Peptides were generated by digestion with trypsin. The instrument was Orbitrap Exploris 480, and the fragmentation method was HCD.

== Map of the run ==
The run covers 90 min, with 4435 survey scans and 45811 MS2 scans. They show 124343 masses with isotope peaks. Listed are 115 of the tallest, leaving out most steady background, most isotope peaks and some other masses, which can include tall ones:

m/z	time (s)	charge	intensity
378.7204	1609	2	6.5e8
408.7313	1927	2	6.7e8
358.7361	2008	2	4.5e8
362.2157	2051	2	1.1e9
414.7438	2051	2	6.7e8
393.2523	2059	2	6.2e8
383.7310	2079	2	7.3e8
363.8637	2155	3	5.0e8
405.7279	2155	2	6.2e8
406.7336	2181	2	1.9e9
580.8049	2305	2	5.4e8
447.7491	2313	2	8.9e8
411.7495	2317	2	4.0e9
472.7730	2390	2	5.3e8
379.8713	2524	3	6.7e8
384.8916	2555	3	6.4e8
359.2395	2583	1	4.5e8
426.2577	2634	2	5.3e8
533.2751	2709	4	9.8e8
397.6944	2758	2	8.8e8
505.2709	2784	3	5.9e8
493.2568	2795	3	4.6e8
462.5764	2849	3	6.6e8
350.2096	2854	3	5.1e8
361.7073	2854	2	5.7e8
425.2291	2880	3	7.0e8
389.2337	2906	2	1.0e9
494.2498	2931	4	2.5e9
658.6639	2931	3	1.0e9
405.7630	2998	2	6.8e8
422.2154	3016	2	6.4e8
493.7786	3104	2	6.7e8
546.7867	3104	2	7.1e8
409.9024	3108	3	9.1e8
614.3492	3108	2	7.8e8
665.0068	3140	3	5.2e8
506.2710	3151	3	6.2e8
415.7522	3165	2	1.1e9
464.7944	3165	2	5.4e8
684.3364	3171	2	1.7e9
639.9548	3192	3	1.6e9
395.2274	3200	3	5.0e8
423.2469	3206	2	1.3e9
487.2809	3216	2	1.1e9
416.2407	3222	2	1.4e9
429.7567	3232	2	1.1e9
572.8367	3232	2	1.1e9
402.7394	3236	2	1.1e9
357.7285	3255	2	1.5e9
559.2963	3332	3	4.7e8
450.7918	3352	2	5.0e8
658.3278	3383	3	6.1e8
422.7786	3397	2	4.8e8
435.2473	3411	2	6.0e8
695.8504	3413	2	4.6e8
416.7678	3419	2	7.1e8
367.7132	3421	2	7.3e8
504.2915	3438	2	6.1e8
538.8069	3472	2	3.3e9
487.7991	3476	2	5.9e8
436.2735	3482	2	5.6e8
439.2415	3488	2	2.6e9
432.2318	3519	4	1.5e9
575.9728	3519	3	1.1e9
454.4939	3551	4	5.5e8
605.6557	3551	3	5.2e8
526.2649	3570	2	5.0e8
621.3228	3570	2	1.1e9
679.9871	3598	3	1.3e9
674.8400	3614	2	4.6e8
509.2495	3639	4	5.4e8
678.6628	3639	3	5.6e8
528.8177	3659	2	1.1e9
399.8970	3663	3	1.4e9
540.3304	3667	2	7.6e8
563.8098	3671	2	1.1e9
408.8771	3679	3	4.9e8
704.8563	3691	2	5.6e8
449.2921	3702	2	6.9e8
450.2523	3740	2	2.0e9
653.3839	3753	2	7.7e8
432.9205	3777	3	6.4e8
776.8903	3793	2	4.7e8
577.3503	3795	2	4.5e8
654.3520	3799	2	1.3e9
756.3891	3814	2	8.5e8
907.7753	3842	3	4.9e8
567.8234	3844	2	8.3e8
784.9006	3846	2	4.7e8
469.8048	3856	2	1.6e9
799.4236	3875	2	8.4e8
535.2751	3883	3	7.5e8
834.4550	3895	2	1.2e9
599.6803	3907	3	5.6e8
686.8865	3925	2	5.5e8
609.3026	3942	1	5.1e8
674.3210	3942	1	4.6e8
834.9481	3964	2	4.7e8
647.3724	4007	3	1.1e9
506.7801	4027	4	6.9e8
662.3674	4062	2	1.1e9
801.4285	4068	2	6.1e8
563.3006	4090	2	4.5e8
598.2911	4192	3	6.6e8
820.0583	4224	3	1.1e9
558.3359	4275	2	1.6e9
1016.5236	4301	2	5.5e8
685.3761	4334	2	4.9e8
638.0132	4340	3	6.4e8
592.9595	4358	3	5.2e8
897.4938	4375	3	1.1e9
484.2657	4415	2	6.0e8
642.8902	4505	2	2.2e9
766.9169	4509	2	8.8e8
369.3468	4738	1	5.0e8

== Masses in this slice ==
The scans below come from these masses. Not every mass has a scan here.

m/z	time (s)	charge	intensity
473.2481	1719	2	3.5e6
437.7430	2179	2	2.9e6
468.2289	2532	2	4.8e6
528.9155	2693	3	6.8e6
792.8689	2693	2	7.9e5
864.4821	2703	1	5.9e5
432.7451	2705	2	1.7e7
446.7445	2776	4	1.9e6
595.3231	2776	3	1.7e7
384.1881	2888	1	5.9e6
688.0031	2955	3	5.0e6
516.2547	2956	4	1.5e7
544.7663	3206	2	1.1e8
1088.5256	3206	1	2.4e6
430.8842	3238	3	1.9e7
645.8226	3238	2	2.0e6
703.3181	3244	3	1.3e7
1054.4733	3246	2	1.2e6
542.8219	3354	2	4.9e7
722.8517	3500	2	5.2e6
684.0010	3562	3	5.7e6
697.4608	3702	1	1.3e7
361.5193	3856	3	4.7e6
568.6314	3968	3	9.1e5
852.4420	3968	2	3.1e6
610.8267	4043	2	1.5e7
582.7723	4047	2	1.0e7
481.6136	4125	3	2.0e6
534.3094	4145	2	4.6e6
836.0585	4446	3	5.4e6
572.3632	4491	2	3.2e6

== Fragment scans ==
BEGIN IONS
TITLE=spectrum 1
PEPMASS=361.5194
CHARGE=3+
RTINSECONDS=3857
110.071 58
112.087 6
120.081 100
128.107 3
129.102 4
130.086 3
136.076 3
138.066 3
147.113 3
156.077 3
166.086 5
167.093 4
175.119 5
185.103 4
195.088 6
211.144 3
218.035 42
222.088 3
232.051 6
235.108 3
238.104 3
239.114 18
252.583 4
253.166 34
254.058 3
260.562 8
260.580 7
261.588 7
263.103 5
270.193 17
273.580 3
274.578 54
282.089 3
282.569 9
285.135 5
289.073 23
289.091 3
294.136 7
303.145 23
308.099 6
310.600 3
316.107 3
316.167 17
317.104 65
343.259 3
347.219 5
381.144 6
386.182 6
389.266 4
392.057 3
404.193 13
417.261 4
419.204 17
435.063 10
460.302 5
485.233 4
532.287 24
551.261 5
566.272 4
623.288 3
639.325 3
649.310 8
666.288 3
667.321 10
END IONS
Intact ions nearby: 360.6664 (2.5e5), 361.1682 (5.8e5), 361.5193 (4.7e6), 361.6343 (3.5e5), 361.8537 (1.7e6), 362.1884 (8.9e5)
Interpreted peaks: 166.09 [y1+], 303.15 [y2+], 404.19 [y3+], 551.26 [y4+], 666.29 [y5+], 485.23 [y7++], 270.19 [b2+], 417.26 [b3+], 532.29 [b4+], 285.14 [y2-H2O+], 386.18 [y3-H2O+], 253.17 [b2-NH3+], 389.27 [a3+], 235.11 [internal FD-CO], 239.11 [internal TH], 263.10 [internal FD], 419.20 [internal RFD], 566.27 [internal RFDF], 110.07 [imm. H], 112.09 [imm. R-NH3], 120.08 [imm. F]
Match: LRFDFTHF, confident

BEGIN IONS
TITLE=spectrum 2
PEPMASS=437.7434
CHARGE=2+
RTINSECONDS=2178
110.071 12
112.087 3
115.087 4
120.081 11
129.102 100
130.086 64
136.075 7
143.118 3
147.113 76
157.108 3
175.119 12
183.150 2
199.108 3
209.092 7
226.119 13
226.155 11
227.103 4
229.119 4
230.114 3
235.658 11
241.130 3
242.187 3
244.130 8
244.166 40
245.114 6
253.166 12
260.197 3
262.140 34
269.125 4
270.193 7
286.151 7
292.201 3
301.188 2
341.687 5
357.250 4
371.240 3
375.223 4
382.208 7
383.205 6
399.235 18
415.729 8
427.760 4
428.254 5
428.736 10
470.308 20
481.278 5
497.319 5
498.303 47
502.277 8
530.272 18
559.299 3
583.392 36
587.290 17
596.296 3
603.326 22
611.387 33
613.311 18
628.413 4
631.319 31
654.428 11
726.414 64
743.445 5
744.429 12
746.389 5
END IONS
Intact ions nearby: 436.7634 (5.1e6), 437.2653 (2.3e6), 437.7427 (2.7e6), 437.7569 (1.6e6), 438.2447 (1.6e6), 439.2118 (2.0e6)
Interpreted peaks: 147.11 [y1+], 244.17 [y2+], 286.15 [b2+], 383.21 [b3+], 530.27 [b4+], 631.32 [b5+], 129.10 [y1-H2O+], 130.09 [y1-NH3+], 226.16 [y2-H2O+], 269.13 [b2-NH3+], 613.31 [b5-H2O+], 502.28 [a4+], 603.33 [a5+], 428.74 [precursor-H2O++], 112.09 [imm. R-NH3], 120.08 [imm. F]
Match: REPFTPK, probable

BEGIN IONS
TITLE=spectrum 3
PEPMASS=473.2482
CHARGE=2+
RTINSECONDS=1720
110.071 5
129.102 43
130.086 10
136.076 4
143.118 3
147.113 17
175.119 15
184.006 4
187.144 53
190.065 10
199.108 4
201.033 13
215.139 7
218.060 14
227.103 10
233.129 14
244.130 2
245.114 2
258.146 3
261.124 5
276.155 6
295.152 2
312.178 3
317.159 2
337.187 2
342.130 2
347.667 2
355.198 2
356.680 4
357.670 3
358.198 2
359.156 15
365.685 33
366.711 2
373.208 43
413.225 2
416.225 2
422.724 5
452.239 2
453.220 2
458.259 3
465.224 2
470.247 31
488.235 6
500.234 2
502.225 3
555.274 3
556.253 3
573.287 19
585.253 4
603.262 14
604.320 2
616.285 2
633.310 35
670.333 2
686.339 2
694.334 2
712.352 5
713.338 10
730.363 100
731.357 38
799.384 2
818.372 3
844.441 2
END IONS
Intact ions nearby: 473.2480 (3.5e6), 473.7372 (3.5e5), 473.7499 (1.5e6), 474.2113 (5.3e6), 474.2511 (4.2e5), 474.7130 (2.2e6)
Interpreted peaks: 147.11 [y1+], 276.16 [y2+], 373.21 [y3+], 488.24 [y4+], 603.26 [y5+], 731.36 [y6+], 844.44 [y7+], 422.72 [y7++], 215.14 [b2+], 458.26 [b4+], 573.29 [b5+], 799.38 [b7+], 129.10 [y1-H2O+], 130.09 [y1-NH3+], 258.15 [y2-H2O+], 355.20 [y3-H2O+], 585.25 [y5-H2O+], 357.67 [y6-NH3++], 555.27 [b5-H2O+], 187.14 [a2+], 342.13 [internal DPE], 359.16 [internal KDD]
Match: TLKDDPEK, confident

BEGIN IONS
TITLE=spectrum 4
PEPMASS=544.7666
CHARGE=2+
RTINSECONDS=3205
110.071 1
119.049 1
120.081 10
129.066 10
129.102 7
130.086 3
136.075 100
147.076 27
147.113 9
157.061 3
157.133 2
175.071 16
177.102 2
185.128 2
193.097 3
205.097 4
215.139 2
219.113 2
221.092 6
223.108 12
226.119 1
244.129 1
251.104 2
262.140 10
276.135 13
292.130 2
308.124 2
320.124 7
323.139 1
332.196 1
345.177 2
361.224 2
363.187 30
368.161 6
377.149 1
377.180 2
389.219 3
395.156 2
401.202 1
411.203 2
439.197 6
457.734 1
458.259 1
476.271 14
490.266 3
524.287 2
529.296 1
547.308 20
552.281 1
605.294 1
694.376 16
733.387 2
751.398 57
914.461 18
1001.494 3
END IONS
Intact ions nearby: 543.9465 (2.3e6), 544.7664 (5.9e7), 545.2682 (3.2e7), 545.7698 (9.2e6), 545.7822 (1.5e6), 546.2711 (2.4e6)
Interpreted peaks: 147.11 [y1+], 262.14 [y2+], 363.19 [y3+], 476.27 [y4+], 547.31 [y5+], 694.38 [y6+], 751.40 [y7+], 914.46 [y8+], 457.73 [y8++], 1001.49 [y9+], 175.07 [b2+], 395.16 [b4+], 129.10 [y1-H2O+], 130.09 [y1-NH3+], 244.13 [y2-H2O+], 345.18 [y3-H2O+], 458.26 [y4-H2O+], 529.30 [y5-H2O+], 733.39 [y7-H2O+], 157.06 [b2-H2O+], 320.12 [b3-H2O+], 377.15 [b4-H2O+], 147.08 [a2+], 157.13 [internal AI-CO], 177.10 [internal GF-CO], 185.13 [internal AI], 193.10 [internal YG-CO], 205.10 [internal GF], 215.14 [internal IT], 219.11 [internal FA], 221.09 [internal YG], 223.11 [internal SY-CO], 251.10 [internal SY], 276.14 [internal GFA], 308.12 [internal SYG], 332.20 [internal FAI], 368.16 [internal YGF], 389.22 [internal GFAI], 401.20 [internal AITD], 439.20 [internal YGFA], 120.08 [imm. F], 136.08 [imm. Y]
Match: SSYGFAITDK, confident

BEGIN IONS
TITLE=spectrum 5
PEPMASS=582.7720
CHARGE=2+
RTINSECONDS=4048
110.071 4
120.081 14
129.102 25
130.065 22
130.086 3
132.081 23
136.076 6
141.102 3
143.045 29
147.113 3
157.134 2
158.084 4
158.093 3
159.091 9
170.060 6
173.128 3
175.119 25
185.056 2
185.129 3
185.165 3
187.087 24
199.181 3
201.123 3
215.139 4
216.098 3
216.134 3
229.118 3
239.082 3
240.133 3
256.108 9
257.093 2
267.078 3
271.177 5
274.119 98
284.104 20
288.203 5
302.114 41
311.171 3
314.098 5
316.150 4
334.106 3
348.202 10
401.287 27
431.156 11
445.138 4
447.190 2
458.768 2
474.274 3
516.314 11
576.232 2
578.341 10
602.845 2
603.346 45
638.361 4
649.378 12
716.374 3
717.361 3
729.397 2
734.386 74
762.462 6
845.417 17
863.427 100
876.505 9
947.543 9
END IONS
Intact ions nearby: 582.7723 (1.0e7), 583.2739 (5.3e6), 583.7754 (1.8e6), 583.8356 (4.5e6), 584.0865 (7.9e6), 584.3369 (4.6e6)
Interpreted peaks: 175.12 [y1+], 288.20 [y2+], 401.29 [y3+], 516.31 [y4+], 603.35 [y5+], 734.39 [y6+], 863.43 [y7+], 302.11 [b2+], 431.16 [b3+], 158.09 [y1-NH3+], 271.18 [y2-NH3+], 716.37 [y6-H2O+], 717.36 [y6-NH3+], 845.42 [y7-H2O+], 284.10 [b2-H2O+], 274.12 [a2+], 201.12 [internal DL-CO], 229.12 [internal DL], 316.15 [internal SDL], 334.11 [internal MSD], 447.19 [internal MSDL], 159.09 [imm. W]
Match: DWEMSDLIR, confident

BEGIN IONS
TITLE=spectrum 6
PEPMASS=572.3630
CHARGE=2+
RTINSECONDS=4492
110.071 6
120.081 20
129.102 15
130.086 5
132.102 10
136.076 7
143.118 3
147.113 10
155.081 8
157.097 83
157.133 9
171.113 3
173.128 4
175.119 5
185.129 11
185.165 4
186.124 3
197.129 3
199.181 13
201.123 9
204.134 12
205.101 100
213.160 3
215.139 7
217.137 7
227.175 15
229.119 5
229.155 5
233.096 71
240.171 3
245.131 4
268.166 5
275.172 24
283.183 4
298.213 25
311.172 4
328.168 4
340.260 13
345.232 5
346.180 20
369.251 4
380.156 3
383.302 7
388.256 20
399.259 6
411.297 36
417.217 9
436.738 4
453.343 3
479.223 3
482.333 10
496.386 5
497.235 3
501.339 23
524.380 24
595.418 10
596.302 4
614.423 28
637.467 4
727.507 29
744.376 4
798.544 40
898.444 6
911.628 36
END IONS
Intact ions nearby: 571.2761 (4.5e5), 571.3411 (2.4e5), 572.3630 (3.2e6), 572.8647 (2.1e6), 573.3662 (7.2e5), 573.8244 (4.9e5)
Interpreted peaks: 147.11 [y1+], 204.13 [y2+], 275.17 [y3+], 388.26 [y4+], 501.34 [y5+], 614.42 [y6+], 727.51 [y7+], 798.54 [y8+], 911.63 [y9+], 233.10 [b2+], 346.18 [b3+], 417.22 [b4+], 129.10 [y1-H2O+], 130.09 [y1-NH3+], 186.12 [y2-H2O+], 328.17 [b3-H2O+], 205.10 [a2+], 157.13 [internal LA-CO], 185.13 [internal LA], 199.18 [internal II-CO], 217.14 [internal ML-CO], 227.18 [internal II], 245.13 [internal ML], 298.21 [internal LAI], 340.26 [internal IIL], 411.30 [internal LAII], 453.34 [internal IILL]
Match: TMLAIILLAGK, confident

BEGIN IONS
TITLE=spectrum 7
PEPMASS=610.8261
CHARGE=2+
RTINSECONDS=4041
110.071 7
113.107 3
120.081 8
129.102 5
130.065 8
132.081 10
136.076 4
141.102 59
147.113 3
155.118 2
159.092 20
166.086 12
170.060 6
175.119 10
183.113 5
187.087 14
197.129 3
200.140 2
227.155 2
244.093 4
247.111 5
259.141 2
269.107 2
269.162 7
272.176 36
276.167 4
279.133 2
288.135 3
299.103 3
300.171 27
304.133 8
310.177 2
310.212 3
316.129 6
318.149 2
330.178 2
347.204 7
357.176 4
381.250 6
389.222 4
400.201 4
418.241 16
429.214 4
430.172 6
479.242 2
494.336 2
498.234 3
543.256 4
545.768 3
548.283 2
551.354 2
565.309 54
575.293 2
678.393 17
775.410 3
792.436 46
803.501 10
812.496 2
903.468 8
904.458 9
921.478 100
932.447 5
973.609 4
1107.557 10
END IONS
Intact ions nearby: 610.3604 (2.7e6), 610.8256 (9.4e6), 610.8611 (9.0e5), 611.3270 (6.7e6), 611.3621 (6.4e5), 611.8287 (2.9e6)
Interpreted peaks: 175.12 [y1+], 276.17 [y2+], 347.20 [y3+], 418.24 [y4+], 565.31 [y5+], 678.39 [y6+], 792.44 [y7+], 921.48 [y8+], 1107.56 [y9+], 300.17 [b2+], 429.21 [b3+], 543.26 [b4+], 259.14 [y2-NH3+], 330.18 [y3-NH3+], 548.28 [y5-NH3+], 775.41 [y7-NH3+], 903.47 [y8-H2O+], 904.46 [y8-NH3+], 545.77 [y9-NH3++], 272.18 [a2+], 244.09 [internal EN], 288.14 [internal WE-CO], 316.13 [internal WE], 357.18 [internal ENI], 430.17 [internal WEN], 120.08 [imm. F], 159.09 [imm. W]
Match: LWENIFAATR, confident

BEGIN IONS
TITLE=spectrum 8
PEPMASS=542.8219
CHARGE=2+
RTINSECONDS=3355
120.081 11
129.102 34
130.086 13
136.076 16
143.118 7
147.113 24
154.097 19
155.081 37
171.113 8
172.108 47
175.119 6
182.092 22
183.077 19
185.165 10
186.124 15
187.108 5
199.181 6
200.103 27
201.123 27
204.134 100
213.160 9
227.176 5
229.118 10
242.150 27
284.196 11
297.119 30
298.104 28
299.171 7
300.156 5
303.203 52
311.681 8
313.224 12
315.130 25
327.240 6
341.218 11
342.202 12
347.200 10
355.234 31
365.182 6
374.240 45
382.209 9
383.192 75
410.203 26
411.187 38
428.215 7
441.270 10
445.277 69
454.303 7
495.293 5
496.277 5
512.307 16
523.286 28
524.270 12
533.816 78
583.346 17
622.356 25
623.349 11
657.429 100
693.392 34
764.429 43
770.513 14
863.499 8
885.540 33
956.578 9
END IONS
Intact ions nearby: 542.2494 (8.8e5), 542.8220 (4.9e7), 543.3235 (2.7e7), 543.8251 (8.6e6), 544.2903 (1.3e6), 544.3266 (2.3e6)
Interpreted peaks: 147.11 [y1+], 204.13 [y2+], 303.20 [y3+], 374.24 [y4+], 445.28 [y5+], 657.43 [y7+], 770.51 [y8+], 885.54 [y9+], 956.58 [y10+], 200.10 [b2+], 315.13 [b3+], 428.22 [b4+], 129.10 [y1-H2O+], 130.09 [y1-NH3+], 186.12 [y2-H2O+], 187.11 [y2-NH3+], 182.09 [b2-H2O+], 183.08 [b2-NH3+], 297.12 [b3-H2O+], 298.10 [b3-NH3+], 410.20 [b4-H2O+], 411.19 [b4-NH3+], 523.29 [b5-H2O+], 524.27 [b5-NH3+], 622.36 [b6-H2O+], 693.39 [b7-H2O+], 764.43 [b8-H2O+], 863.50 [b9-H2O+], 172.11 [a2+], 533.82 [precursor-H2O++], 143.12 [internal VA-CO], 171.11 [internal VA], 185.17 [internal IV-CO], 199.18 [internal II-CO], 201.12 [internal DI-CO], 213.16 [internal IV], 227.18 [internal II], 229.12 [internal DI], 242.15 [internal VAA], 284.20 [internal IVA], 299.17 [internal AAVG], 300.16 [internal ADI], 341.22 [internal VAAV], 342.20 [internal DII], 355.23 [internal IVAA], 441.27 [internal DIIV]
Match: QADIIVAAVGK, confident

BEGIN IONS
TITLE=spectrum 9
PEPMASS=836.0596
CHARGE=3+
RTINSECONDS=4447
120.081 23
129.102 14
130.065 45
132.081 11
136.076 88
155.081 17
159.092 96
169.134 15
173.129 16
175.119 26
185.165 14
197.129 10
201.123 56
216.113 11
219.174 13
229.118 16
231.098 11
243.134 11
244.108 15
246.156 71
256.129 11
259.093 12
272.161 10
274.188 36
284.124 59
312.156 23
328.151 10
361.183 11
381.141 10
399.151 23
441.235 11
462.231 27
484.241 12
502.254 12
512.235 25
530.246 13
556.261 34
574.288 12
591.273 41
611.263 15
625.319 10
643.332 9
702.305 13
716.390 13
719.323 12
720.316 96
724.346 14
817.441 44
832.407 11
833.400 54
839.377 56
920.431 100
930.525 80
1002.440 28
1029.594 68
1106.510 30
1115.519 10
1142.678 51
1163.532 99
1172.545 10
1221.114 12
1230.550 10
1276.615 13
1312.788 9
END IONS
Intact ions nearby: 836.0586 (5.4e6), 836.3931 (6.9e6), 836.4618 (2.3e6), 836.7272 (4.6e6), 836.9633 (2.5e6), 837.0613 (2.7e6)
Interpreted peaks: 175.12 [y1+], 246.16 [y2+], 361.18 [y3+], 462.23 [y4+], 591.27 [y5+], 720.32 [y6+], 833.40 [y7+], 920.43 [y8+], 1106.51 [y9+], 1163.53 [y10+], 1276.62 [y11+], 229.12 [b2+], 512.24 [b5+], 839.38 [b8+], 1230.55 [b11+], 702.31 [y6-H2O+], 201.12 [a2+], 484.24 [a5+], 155.08 [internal PG], 216.11 [internal GW-CO], 231.10 [internal TE], 243.13 [internal EL], 244.11 [internal GW], 284.12 [internal PGE], 328.15 [internal EPT], 441.24 [internal PTEL], 556.26 [internal PTELD], 611.26 [internal PGEPTE], 719.32 [internal PTELDY], 136.08 [imm. Y], 159.09 [imm. W]
Match: DLPGEPTELDYIGWSIEETDAR, confident
Probable second peptide in the scan: EETGLLVITEVVDVR, charge 2, m/z 836.46; its peaks: 259.09 [b2+], 274.19 [y2+], 530.25 [b5+], 643.33 [b6+], 716.39 [y6+], 817.44 [y7+], 930.53 [y8+], 1029.59 [y9+], 1142.68 [y10+], 1312.79 [y12+]

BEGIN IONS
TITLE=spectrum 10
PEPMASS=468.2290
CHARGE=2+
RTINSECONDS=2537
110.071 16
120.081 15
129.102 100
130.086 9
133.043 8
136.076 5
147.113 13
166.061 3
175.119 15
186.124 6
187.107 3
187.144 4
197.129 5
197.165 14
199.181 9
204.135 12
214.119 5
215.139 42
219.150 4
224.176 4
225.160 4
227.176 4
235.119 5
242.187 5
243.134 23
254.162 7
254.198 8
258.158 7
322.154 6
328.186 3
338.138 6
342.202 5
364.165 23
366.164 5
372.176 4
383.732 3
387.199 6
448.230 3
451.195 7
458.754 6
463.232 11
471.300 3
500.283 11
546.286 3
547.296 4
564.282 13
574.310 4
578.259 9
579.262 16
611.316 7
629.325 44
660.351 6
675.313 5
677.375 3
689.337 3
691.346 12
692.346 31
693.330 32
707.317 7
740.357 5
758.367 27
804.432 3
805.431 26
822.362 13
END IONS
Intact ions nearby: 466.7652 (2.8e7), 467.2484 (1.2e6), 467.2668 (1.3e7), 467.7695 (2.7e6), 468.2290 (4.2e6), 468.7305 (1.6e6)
Interpreted peaks: 175.12 [y1+], 322.15 [y2+], 451.20 [y3+], 564.28 [y4+], 693.33 [y5+], 822.36 [y6+], 243.13 [b2+], 372.18 [b3+], 258.16 [y2-CH4SO+], 387.20 [y3-CH4SO+], 500.28 [y4-CH4SO+], 629.33 [y5-CH4SO+], 675.31 [y5-H2O+], 758.37 [y6-CH4SO+], 215.14 [a2+]
Match: LEELEM[Oxidation]R, confident

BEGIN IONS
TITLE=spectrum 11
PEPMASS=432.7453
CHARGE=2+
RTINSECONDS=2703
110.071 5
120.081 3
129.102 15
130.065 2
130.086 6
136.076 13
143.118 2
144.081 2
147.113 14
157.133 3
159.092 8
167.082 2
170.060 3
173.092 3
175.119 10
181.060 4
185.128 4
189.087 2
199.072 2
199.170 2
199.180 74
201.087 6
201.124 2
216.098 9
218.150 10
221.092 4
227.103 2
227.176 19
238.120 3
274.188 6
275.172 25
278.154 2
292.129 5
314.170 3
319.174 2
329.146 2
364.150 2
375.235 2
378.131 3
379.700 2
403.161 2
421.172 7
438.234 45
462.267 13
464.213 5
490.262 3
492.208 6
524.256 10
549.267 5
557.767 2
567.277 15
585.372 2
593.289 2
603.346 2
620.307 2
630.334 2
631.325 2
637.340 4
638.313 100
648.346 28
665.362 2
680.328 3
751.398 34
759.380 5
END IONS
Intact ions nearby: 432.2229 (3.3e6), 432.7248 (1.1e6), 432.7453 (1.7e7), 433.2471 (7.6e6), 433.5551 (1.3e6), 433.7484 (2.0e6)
Interpreted peaks: 147.11 [y1+], 218.15 [y2+], 275.17 [y3+], 438.23 [y4+], 567.28 [y5+], 638.31 [y6+], 751.40 [y7+], 227.18 [b2+], 129.10 [y1-H2O+], 130.09 [y1-NH3+], 201.12 [y2-NH3+], 549.27 [y5-H2O+], 620.31 [y6-H2O+], 199.18 [a2+], 157.13 [internal LA-CO], 173.09 [internal AE-CO], 185.13 [internal LA], 201.09 [internal AE], 221.09 [internal YG], 292.13 [internal YGA], 314.17 [internal LAE], 364.15 [internal AEY], 421.17 [internal AEYG], 136.08 [imm. Y]
Match: LLAEYGAK, confident

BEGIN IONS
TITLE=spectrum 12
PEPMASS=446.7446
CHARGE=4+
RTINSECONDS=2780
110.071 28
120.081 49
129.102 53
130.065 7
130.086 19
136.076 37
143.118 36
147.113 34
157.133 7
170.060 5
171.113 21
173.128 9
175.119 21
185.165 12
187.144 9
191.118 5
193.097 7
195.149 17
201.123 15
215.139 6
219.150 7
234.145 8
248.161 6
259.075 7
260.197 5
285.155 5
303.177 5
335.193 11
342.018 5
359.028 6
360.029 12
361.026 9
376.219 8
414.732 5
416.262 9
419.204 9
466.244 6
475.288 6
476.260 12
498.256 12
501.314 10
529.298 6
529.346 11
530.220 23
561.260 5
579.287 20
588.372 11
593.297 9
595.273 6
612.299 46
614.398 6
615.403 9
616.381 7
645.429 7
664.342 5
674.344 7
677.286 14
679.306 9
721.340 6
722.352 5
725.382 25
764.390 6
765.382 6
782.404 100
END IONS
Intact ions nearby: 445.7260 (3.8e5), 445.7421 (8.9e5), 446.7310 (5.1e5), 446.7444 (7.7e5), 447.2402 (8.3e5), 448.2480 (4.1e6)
Interpreted peaks: nothing assigned
Match: unidentified

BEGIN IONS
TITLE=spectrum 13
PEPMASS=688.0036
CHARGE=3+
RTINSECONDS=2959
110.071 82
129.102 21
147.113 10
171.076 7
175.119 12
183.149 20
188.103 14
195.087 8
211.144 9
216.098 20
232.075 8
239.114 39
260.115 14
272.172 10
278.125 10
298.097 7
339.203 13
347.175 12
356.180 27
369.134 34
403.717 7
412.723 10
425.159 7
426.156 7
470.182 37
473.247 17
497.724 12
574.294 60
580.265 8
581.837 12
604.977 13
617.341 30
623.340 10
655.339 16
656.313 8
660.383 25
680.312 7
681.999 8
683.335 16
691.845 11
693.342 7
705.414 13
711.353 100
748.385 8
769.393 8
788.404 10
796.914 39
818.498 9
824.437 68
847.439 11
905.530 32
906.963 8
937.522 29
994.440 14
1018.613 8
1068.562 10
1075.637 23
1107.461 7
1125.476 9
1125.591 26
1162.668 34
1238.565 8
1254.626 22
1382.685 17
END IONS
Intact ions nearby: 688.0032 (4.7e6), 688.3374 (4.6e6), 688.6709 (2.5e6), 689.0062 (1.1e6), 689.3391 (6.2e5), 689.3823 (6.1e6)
Interpreted peaks: 175.12 [y1+], 272.17 [y2+], 473.25 [y4+], 574.29 [y5+], 711.35 [y6+], 356.18 [y6++], 824.44 [y7+], 412.72 [y7++], 937.52 [y8+], 1068.56 [y9+], 1125.59 [y10+], 1254.63 [y11+], 1382.69 [y12+], 691.85 [y12++], 748.39 [y13++], 796.91 [y14++], 847.44 [y15++], 232.08 [b2+], 369.13 [b3+], 470.18 [b4+], 680.31 [b6+], 994.44 [b9+], 497.72 [b9++], 1125.48 [b10+], 1238.57 [b11+], 693.34 [y6-H2O+], 347.18 [y6-H2O++], 403.72 [y7-H2O++], 683.34 [y12-NH3++], 788.40 [y14-NH3++], 906.96 [y16-H2O++], 1107.46 [b10-H2O+], 682.00 [precursor-H2O+++], 183.15 [internal PI-CO], 188.10 [internal TN-CO], 211.14 [internal PI], 216.10 [internal TN], 239.11 [internal HT], 298.10 [internal C[Carbamidomethyl]H], 339.20 [internal PIQ], 110.07 [imm. H]
Match: AC[Carbamidomethyl]HTPIQEGMIIHTNSPR, confident

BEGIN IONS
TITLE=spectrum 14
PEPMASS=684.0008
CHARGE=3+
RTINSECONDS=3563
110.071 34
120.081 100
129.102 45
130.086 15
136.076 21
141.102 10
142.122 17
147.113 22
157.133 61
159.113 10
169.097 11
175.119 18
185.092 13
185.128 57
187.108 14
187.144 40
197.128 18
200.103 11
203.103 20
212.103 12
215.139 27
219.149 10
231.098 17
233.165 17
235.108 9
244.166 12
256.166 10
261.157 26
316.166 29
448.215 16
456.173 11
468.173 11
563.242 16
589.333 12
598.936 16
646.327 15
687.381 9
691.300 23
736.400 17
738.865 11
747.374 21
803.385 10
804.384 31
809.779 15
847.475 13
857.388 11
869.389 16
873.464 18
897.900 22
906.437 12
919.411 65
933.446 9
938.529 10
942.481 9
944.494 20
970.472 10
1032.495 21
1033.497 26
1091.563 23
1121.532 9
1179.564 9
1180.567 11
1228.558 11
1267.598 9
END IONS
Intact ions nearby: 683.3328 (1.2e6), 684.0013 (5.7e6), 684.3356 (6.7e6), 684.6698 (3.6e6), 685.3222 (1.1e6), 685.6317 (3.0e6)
Interpreted peaks: 147.11 [y1+], 261.16 [y2+], 589.33 [y5+], 736.40 [y6+], 873.46 [y7+], 944.49 [y8+], 1091.56 [y9+], 738.87 [y13++], 803.39 [y14++], 215.14 [b2+], 129.10 [y1-H2O+], 130.09 [y1-NH3+], 197.13 [b2-H2O+], 187.14 [a2+], 110.07 [imm. H], 120.08 [imm. F]
Match: ITTEEGNDVFAHFSQINK, confident

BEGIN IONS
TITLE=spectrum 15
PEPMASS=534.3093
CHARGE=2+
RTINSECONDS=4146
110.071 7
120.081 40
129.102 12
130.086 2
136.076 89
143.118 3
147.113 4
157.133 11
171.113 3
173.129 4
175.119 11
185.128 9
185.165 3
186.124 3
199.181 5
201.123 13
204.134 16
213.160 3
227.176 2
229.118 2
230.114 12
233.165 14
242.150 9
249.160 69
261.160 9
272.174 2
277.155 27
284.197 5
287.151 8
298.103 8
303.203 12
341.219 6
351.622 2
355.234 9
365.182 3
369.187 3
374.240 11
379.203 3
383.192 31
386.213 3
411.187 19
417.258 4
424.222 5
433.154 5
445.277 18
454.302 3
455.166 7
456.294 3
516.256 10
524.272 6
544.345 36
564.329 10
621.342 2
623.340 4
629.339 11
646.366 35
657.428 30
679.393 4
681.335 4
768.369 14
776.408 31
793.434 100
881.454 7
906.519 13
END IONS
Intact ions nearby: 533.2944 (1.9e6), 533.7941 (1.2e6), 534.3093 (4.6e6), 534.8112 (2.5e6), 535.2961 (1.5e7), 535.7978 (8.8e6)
Against scan 8, the neutral mass is about 17.03 Da lighter. Shared peaks include that scan's y1+, y2+, y3+, y4+, y5+ and y7+. Moved by the same mass: that scan's b3+ to 298.10, b4+ to 411.19.
Interpreted peaks: 147.11 [y1+], 204.13 [y2+], 303.20 [y3+], 374.24 [y4+], 445.28 [y5+], 544.35 [y6+], 657.43 [y7+], 298.10 [b3+], 411.19 [b4+], 524.27 [b5+], 623.34 [b6+], 129.10 [y1-H2O+], 130.09 [y1-NH3+], 186.12 [y2-H2O+], 383.19 [a4+]
Match: [Gln->pyro-Glu]-QADIIVAAVGK, confident

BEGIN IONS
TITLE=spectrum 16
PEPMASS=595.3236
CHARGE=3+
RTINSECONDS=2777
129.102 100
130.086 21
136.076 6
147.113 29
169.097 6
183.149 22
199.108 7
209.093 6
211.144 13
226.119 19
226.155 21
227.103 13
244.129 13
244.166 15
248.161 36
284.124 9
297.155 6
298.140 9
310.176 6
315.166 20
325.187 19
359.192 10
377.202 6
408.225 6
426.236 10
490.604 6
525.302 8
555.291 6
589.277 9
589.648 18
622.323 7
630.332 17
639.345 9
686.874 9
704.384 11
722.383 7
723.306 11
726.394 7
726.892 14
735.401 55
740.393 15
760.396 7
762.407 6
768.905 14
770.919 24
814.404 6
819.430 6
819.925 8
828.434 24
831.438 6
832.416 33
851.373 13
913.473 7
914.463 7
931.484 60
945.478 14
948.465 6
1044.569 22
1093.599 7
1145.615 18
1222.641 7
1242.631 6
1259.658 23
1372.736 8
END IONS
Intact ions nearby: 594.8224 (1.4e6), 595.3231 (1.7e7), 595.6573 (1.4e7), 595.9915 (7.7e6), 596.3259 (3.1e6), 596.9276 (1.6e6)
Interpreted peaks: 147.11 [y1+], 248.16 [y2+], 377.20 [y3+], 589.28 [y5+], 832.42 [y7+], 931.48 [y8+], 1044.57 [y9+], 1145.62 [y10+], 1259.66 [y11+], 630.33 [y11++], 1372.74 [y12+], 686.87 [y12++], 735.40 [y13++], 490.60 [y13+++], 770.92 [y14++], 828.43 [y15++], 244.13 [b2+], 315.17 [b3+], 525.30 [b5+], 639.35 [b6+], 740.39 [b7+], 704.38 [b13++], 768.91 [b14++], 819.43 [b15++], 129.10 [y1-H2O+], 130.09 [y1-NH3+], 359.19 [y3-H2O+], 814.40 [y7-H2O+], 913.47 [y8-H2O+], 914.46 [y8-NH3+], 1242.63 [y11-NH3+], 726.39 [y13-H2O++], 726.89 [y13-NH3++], 762.41 [y14-NH3++], 819.93 [y15-NH3++], 226.12 [b2-H2O+], 227.10 [b2-NH3+], 297.16 [b3-H2O+], 298.14 [b3-NH3+], 622.32 [b6-NH3+], 722.38 [b7-H2O+], 760.40 [b14-NH3++], 589.65 [precursor-NH3+++], 169.10 [internal AP], 183.15 [internal PL-CO], 211.14 [internal PL], 284.12 [internal DAP], 325.19 [internal PLN], 426.24 [internal PLNT]
Match: KDAPLNTIVSRPDETK, confident

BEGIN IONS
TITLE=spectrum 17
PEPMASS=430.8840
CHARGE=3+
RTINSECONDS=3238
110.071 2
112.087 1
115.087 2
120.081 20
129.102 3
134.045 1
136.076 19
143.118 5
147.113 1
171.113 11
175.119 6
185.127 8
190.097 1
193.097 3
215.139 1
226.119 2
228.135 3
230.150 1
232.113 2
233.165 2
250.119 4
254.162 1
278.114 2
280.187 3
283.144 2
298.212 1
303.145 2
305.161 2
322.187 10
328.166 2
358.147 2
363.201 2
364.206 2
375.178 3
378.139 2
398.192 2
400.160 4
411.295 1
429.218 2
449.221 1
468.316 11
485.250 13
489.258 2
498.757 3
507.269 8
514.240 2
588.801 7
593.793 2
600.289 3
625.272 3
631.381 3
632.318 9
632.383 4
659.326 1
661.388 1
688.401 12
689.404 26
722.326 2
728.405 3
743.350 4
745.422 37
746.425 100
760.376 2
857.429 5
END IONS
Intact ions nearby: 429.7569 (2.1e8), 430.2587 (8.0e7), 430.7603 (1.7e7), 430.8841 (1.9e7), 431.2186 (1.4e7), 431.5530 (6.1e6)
Interpreted peaks: 175.12 [y1+], 322.19 [y2+], 485.25 [y3+], 632.32 [y4+], 760.38 [y5+], 857.43 [y6+], 429.22 [y6++], 507.27 [y7++], 588.80 [y8++], 278.11 [b2+], 659.33 [b5+], 305.16 [y2-NH3+], 743.35 [y5-NH3+], 498.76 [y7-NH3++], 514.24 [b4-NH3+], 250.12 [a2+], 112.09 [imm. R-NH3], 120.08 [imm. F], 136.08 [imm. Y]
Match: NYRPQFYFR, confident

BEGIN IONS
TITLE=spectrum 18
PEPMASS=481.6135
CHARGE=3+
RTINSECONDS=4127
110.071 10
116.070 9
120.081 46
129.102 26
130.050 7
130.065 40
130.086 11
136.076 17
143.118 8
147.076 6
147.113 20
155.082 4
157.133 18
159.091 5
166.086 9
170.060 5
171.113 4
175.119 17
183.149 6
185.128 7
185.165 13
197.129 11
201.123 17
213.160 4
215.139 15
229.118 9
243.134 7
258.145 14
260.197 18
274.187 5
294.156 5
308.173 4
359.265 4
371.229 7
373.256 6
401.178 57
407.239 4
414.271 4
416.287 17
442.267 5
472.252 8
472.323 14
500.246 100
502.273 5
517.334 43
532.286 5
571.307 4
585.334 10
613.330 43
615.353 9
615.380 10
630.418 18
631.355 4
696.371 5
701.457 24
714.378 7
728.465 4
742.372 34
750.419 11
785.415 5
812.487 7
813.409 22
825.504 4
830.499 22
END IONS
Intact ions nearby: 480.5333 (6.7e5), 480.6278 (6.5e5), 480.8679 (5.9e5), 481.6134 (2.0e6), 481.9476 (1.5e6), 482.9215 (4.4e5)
Interpreted peaks: 147.11 [y1+], 260.20 [y2+], 359.27 [y3+], 416.29 [y4+], 517.33 [y5+], 630.42 [y6+], 701.46 [y7+], 830.50 [y8+], 401.18 [b3+], 500.25 [b4+], 613.33 [b5+], 742.37 [b6+], 813.41 [b7+], 129.10 [y1-H2O+], 130.09 [y1-NH3+], 812.49 [y8-H2O+], 407.24 [y8-NH3++], 472.25 [a4+], 585.33 [a5+], 714.38 [a6+], 785.42 [a7+], 157.13 [internal AI-CO], 185.13 [internal AI], 185.17 [internal VI-CO], 197.13 [internal IT-H2O], 213.16 [internal VI], 215.14 [internal IT], 243.13 [internal IE], 258.15 [internal TGV], 371.23 [internal ITGV]
Match: REDVIEAITGVLK, confident

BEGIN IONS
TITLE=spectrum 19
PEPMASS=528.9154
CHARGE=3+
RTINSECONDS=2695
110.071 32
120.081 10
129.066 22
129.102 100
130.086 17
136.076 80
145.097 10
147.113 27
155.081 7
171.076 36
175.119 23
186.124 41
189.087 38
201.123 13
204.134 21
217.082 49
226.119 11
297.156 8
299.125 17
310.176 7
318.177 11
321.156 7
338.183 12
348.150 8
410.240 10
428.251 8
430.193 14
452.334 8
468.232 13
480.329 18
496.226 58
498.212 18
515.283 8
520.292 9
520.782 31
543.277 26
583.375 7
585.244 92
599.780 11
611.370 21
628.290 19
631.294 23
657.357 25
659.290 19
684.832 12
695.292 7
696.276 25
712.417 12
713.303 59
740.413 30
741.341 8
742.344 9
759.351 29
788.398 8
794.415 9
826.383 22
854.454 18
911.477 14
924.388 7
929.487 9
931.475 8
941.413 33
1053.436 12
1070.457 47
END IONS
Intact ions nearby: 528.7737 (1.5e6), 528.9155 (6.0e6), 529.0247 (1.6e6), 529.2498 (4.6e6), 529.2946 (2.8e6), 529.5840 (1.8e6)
Interpreted peaks: 175.12 [y1+], 338.18 [y2+], 498.21 [y3+], 585.24 [y4+], 713.30 [y5+], 826.38 [y6+], 941.41 [y7+], 1070.46 [y8+], 599.78 [y9++], 628.29 [y10++], 684.83 [y11++], 742.34 [y12++], 217.08 [b2+], 515.28 [b5+], 759.35 [b7+], 321.16 [y2-NH3+], 695.29 [y5-H2O+], 696.28 [y5-NH3+], 348.15 [y5-H2O++], 924.39 [y7-NH3+], 1053.44 [y8-NH3+], 741.34 [b7-H2O+], 189.09 [a2+], 186.12 [internal GK], 428.25 [internal LGKE], 430.19 [internal GKED], 136.08 [imm. Y]
Match: TDLGKEDIQSC[Carbamidomethyl]YR, confident

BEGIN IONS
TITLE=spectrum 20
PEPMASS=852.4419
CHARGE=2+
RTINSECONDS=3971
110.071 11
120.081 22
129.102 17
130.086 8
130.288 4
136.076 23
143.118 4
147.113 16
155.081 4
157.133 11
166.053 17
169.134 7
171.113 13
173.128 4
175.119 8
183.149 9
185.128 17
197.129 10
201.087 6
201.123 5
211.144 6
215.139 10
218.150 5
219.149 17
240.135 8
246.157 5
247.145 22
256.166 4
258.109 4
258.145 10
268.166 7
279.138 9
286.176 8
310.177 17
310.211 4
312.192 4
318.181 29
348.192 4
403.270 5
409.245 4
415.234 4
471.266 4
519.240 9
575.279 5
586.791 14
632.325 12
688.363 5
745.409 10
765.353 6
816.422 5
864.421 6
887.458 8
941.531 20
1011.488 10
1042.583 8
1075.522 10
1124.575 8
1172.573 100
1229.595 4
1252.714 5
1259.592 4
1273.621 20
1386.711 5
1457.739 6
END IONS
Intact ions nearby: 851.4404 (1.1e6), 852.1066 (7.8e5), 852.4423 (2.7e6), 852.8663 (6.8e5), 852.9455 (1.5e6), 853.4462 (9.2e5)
Interpreted peaks: 175.12 [y1+], 246.16 [y2+], 575.28 [y5+], 688.36 [y6+], 816.42 [y7+], 887.46 [y8+], 1075.52 [y10+], 1172.57 [y11+], 586.79 [y11++], 1273.62 [y12+], 1386.71 [y13+], 1457.74 [y14+], 247.15 [b2+], 318.18 [b3+], 219.15 [a2+], 143.12 [internal VA-CO], 155.08 [internal PG], 157.13 [internal AL-CO], 171.11 [internal VA], 185.13 [internal AL], 197.13 [internal LT-H2O], 201.09 [internal AE], 215.14 [internal LT], 268.17 [internal ALT-H2O], 286.18 [internal ALT], 312.19 [internal LTP], 120.08 [imm. F]
Match: FVALTPGMAQIAEEAR, confident

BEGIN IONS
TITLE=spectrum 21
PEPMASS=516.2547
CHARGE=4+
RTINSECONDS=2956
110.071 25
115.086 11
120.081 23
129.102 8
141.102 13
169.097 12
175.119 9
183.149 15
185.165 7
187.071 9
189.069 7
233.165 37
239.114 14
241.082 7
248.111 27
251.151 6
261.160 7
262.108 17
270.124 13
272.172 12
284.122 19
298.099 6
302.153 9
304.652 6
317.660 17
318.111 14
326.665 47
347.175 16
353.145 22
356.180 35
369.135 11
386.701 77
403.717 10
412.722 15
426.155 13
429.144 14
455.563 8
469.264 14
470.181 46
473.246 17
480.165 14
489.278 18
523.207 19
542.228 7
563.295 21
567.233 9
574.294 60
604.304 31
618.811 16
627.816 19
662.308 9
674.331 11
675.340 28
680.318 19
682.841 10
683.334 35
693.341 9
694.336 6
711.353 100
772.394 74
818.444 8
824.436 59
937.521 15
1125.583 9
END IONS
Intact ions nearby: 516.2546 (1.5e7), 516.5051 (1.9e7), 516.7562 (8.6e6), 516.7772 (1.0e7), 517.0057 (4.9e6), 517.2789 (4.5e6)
Same neutral mass as scan 13, in a different charge state and at about the same time. The peaks in common include that scan's y4+, y5+, y6+, y6++, y7+, y7++, y8+ and y10+.
Interpreted peaks: 175.12 [y1+], 272.17 [y2+], 473.25 [y4+], 574.29 [y5+], 711.35 [y6+], 356.18 [y6++], 824.44 [y7+], 412.72 [y7++], 937.52 [y8+], 469.26 [y8++], 1125.58 [y10+], 563.30 [y10++], 627.82 [y11++], 369.14 [b3+], 470.18 [b4+], 567.23 [b5+], 284.12 [b5++], 680.32 [b6+], 693.34 [y6-H2O+], 347.18 [y6-H2O++], 403.72 [y7-H2O++], 618.81 [y11-H2O++], 682.84 [y12-H2O++], 683.33 [y12-NH3++], 662.31 [b6-H2O+], 187.07 [internal EG], 189.07 [internal GM], 239.11 [internal HT], 251.15 [internal IH], 302.15 [internal GMI], 318.11 [internal EGM], 110.07 [imm. H]
Match: AC[Carbamidomethyl]HTPIQEGMIIHTNSPR, confident

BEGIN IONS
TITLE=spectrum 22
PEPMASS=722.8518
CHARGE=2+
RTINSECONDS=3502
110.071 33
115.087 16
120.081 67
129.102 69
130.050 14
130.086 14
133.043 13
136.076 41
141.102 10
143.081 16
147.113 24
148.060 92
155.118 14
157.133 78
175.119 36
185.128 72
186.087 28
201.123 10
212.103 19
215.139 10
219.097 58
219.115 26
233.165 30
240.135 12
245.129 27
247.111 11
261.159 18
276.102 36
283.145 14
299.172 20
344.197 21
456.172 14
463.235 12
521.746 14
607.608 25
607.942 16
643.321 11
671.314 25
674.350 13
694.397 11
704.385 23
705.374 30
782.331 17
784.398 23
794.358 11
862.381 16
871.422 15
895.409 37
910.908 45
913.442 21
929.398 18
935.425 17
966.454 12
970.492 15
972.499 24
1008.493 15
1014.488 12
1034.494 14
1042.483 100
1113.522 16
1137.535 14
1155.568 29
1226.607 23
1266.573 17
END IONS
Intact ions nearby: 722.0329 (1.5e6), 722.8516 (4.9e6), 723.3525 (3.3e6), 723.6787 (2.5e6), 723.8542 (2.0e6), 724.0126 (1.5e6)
Interpreted peaks: 148.06 [y1+], 219.10 [y2+], 261.16 [b2+], 671.31 [b6+], 784.40 [b7+], 913.44 [b8+], 1042.48 [b9+], 521.75 [b9++], 1155.57 [b10+], 1226.61 [b11+], 130.05 [y1-H2O+], 233.17 [a2+], 643.32 [a6+], 1014.49 [a9+], 110.07 [imm. H], 120.08 [imm. F]
Match: IFGESHIEEIAAE, confident

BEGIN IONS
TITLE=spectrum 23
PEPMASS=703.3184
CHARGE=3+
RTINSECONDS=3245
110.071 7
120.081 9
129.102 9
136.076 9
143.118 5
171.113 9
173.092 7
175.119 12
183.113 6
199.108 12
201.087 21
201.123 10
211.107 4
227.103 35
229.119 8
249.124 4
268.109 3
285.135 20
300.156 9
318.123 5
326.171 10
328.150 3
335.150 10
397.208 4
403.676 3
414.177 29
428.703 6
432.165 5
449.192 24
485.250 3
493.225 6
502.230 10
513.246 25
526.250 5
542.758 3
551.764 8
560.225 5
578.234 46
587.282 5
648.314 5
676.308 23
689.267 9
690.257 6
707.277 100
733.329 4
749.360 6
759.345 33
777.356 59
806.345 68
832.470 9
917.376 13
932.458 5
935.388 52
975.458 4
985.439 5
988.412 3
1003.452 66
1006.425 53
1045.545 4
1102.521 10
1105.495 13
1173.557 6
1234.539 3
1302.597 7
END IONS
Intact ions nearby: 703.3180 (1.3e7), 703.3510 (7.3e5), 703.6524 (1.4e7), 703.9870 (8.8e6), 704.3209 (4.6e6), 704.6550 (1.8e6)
Interpreted peaks: 175.12 [y1+], 335.15 [y2+], 449.19 [y3+], 578.23 [y4+], 707.28 [y5+], 806.35 [y6+], 403.68 [y6++], 935.39 [y7+], 1006.43 [y8+], 1105.50 [y9+], 1234.54 [y10+], 285.14 [b2+], 414.18 [b3+], 513.25 [b4+], 676.31 [b5+], 777.36 [b6+], 1003.45 [b8+], 502.23 [b8++], 1102.52 [b9+], 551.76 [b9++], 1173.56 [b10+], 587.28 [b10++], 1302.60 [b11+], 318.12 [y2-NH3+], 432.17 [y3-NH3+], 560.23 [y4-H2O+], 689.27 [y5-H2O+], 690.26 [y5-NH3+], 917.38 [y7-H2O+], 988.41 [y8-H2O+], 759.35 [b6-H2O+], 428.70 [b7-H2O++], 985.44 [b8-H2O+], 493.23 [b8-H2O++], 542.76 [b9-H2O++], 485.25 [a4+], 648.31 [a5+], 749.36 [a6+], 975.46 [a8+], 143.12 [internal VA-CO], 171.11 [internal VA], 173.09 [internal AE-CO], 199.11 [internal TP], 201.09 [internal AE], 201.12 [internal EV-CO], 211.11 [internal EV-H2O], 227.10 [internal PE], 229.12 [internal EV], 300.16 [internal EVA], 326.17 [internal PEV], 328.15 [internal TPE], 397.21 [internal PEVA], 526.25 [internal PEVAE], 110.07 [imm. H], 120.08 [imm. F], 136.08 [imm. Y]
Match: FHEVYTPEVAEVEENC[Carbamidomethyl]R, confident

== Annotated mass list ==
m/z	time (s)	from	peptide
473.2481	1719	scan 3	TLKDDPEK
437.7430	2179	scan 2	REPFTPK
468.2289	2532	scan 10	LEELEM[Oxidation]R
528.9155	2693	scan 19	TDLGKEDIQSC[Carbamidomethyl]YR
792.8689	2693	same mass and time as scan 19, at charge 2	TDLGKEDIQSC[Carbamidomethyl]YR
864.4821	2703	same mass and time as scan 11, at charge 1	LLAEYGAK
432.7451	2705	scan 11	LLAEYGAK
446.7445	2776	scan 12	no label
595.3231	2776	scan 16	KDAPLNTIVSRPDETK
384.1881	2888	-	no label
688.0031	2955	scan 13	AC[Carbamidomethyl]HTPIQEGMIIHTNSPR
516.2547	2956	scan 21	AC[Carbamidomethyl]HTPIQEGMIIHTNSPR
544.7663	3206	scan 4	SSYGFAITDK
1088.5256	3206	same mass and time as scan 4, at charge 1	SSYGFAITDK
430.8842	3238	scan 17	NYRPQFYFR
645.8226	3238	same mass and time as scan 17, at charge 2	NYRPQFYFR
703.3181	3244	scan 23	FHEVYTPEVAEVEENC[Carbamidomethyl]R
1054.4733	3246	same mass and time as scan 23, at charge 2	FHEVYTPEVAEVEENC[Carbamidomethyl]R
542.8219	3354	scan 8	QADIIVAAVGK
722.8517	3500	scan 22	IFGESHIEEIAAE
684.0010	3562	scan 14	ITTEEGNDVFAHFSQINK
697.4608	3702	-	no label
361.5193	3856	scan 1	LRFDFTHF
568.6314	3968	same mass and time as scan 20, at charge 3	FVALTPGMAQIAEEAR
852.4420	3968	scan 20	FVALTPGMAQIAEEAR
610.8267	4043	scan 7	LWENIFAATR
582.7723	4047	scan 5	DWEMSDLIR
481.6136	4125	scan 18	REDVIEAITGVLK
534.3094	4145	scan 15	[Gln->pyro-Glu]-QADIIVAAVGK
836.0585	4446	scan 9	DLPGEPTELDYIGWSIEETDAR
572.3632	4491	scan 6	TMLAIILLAGK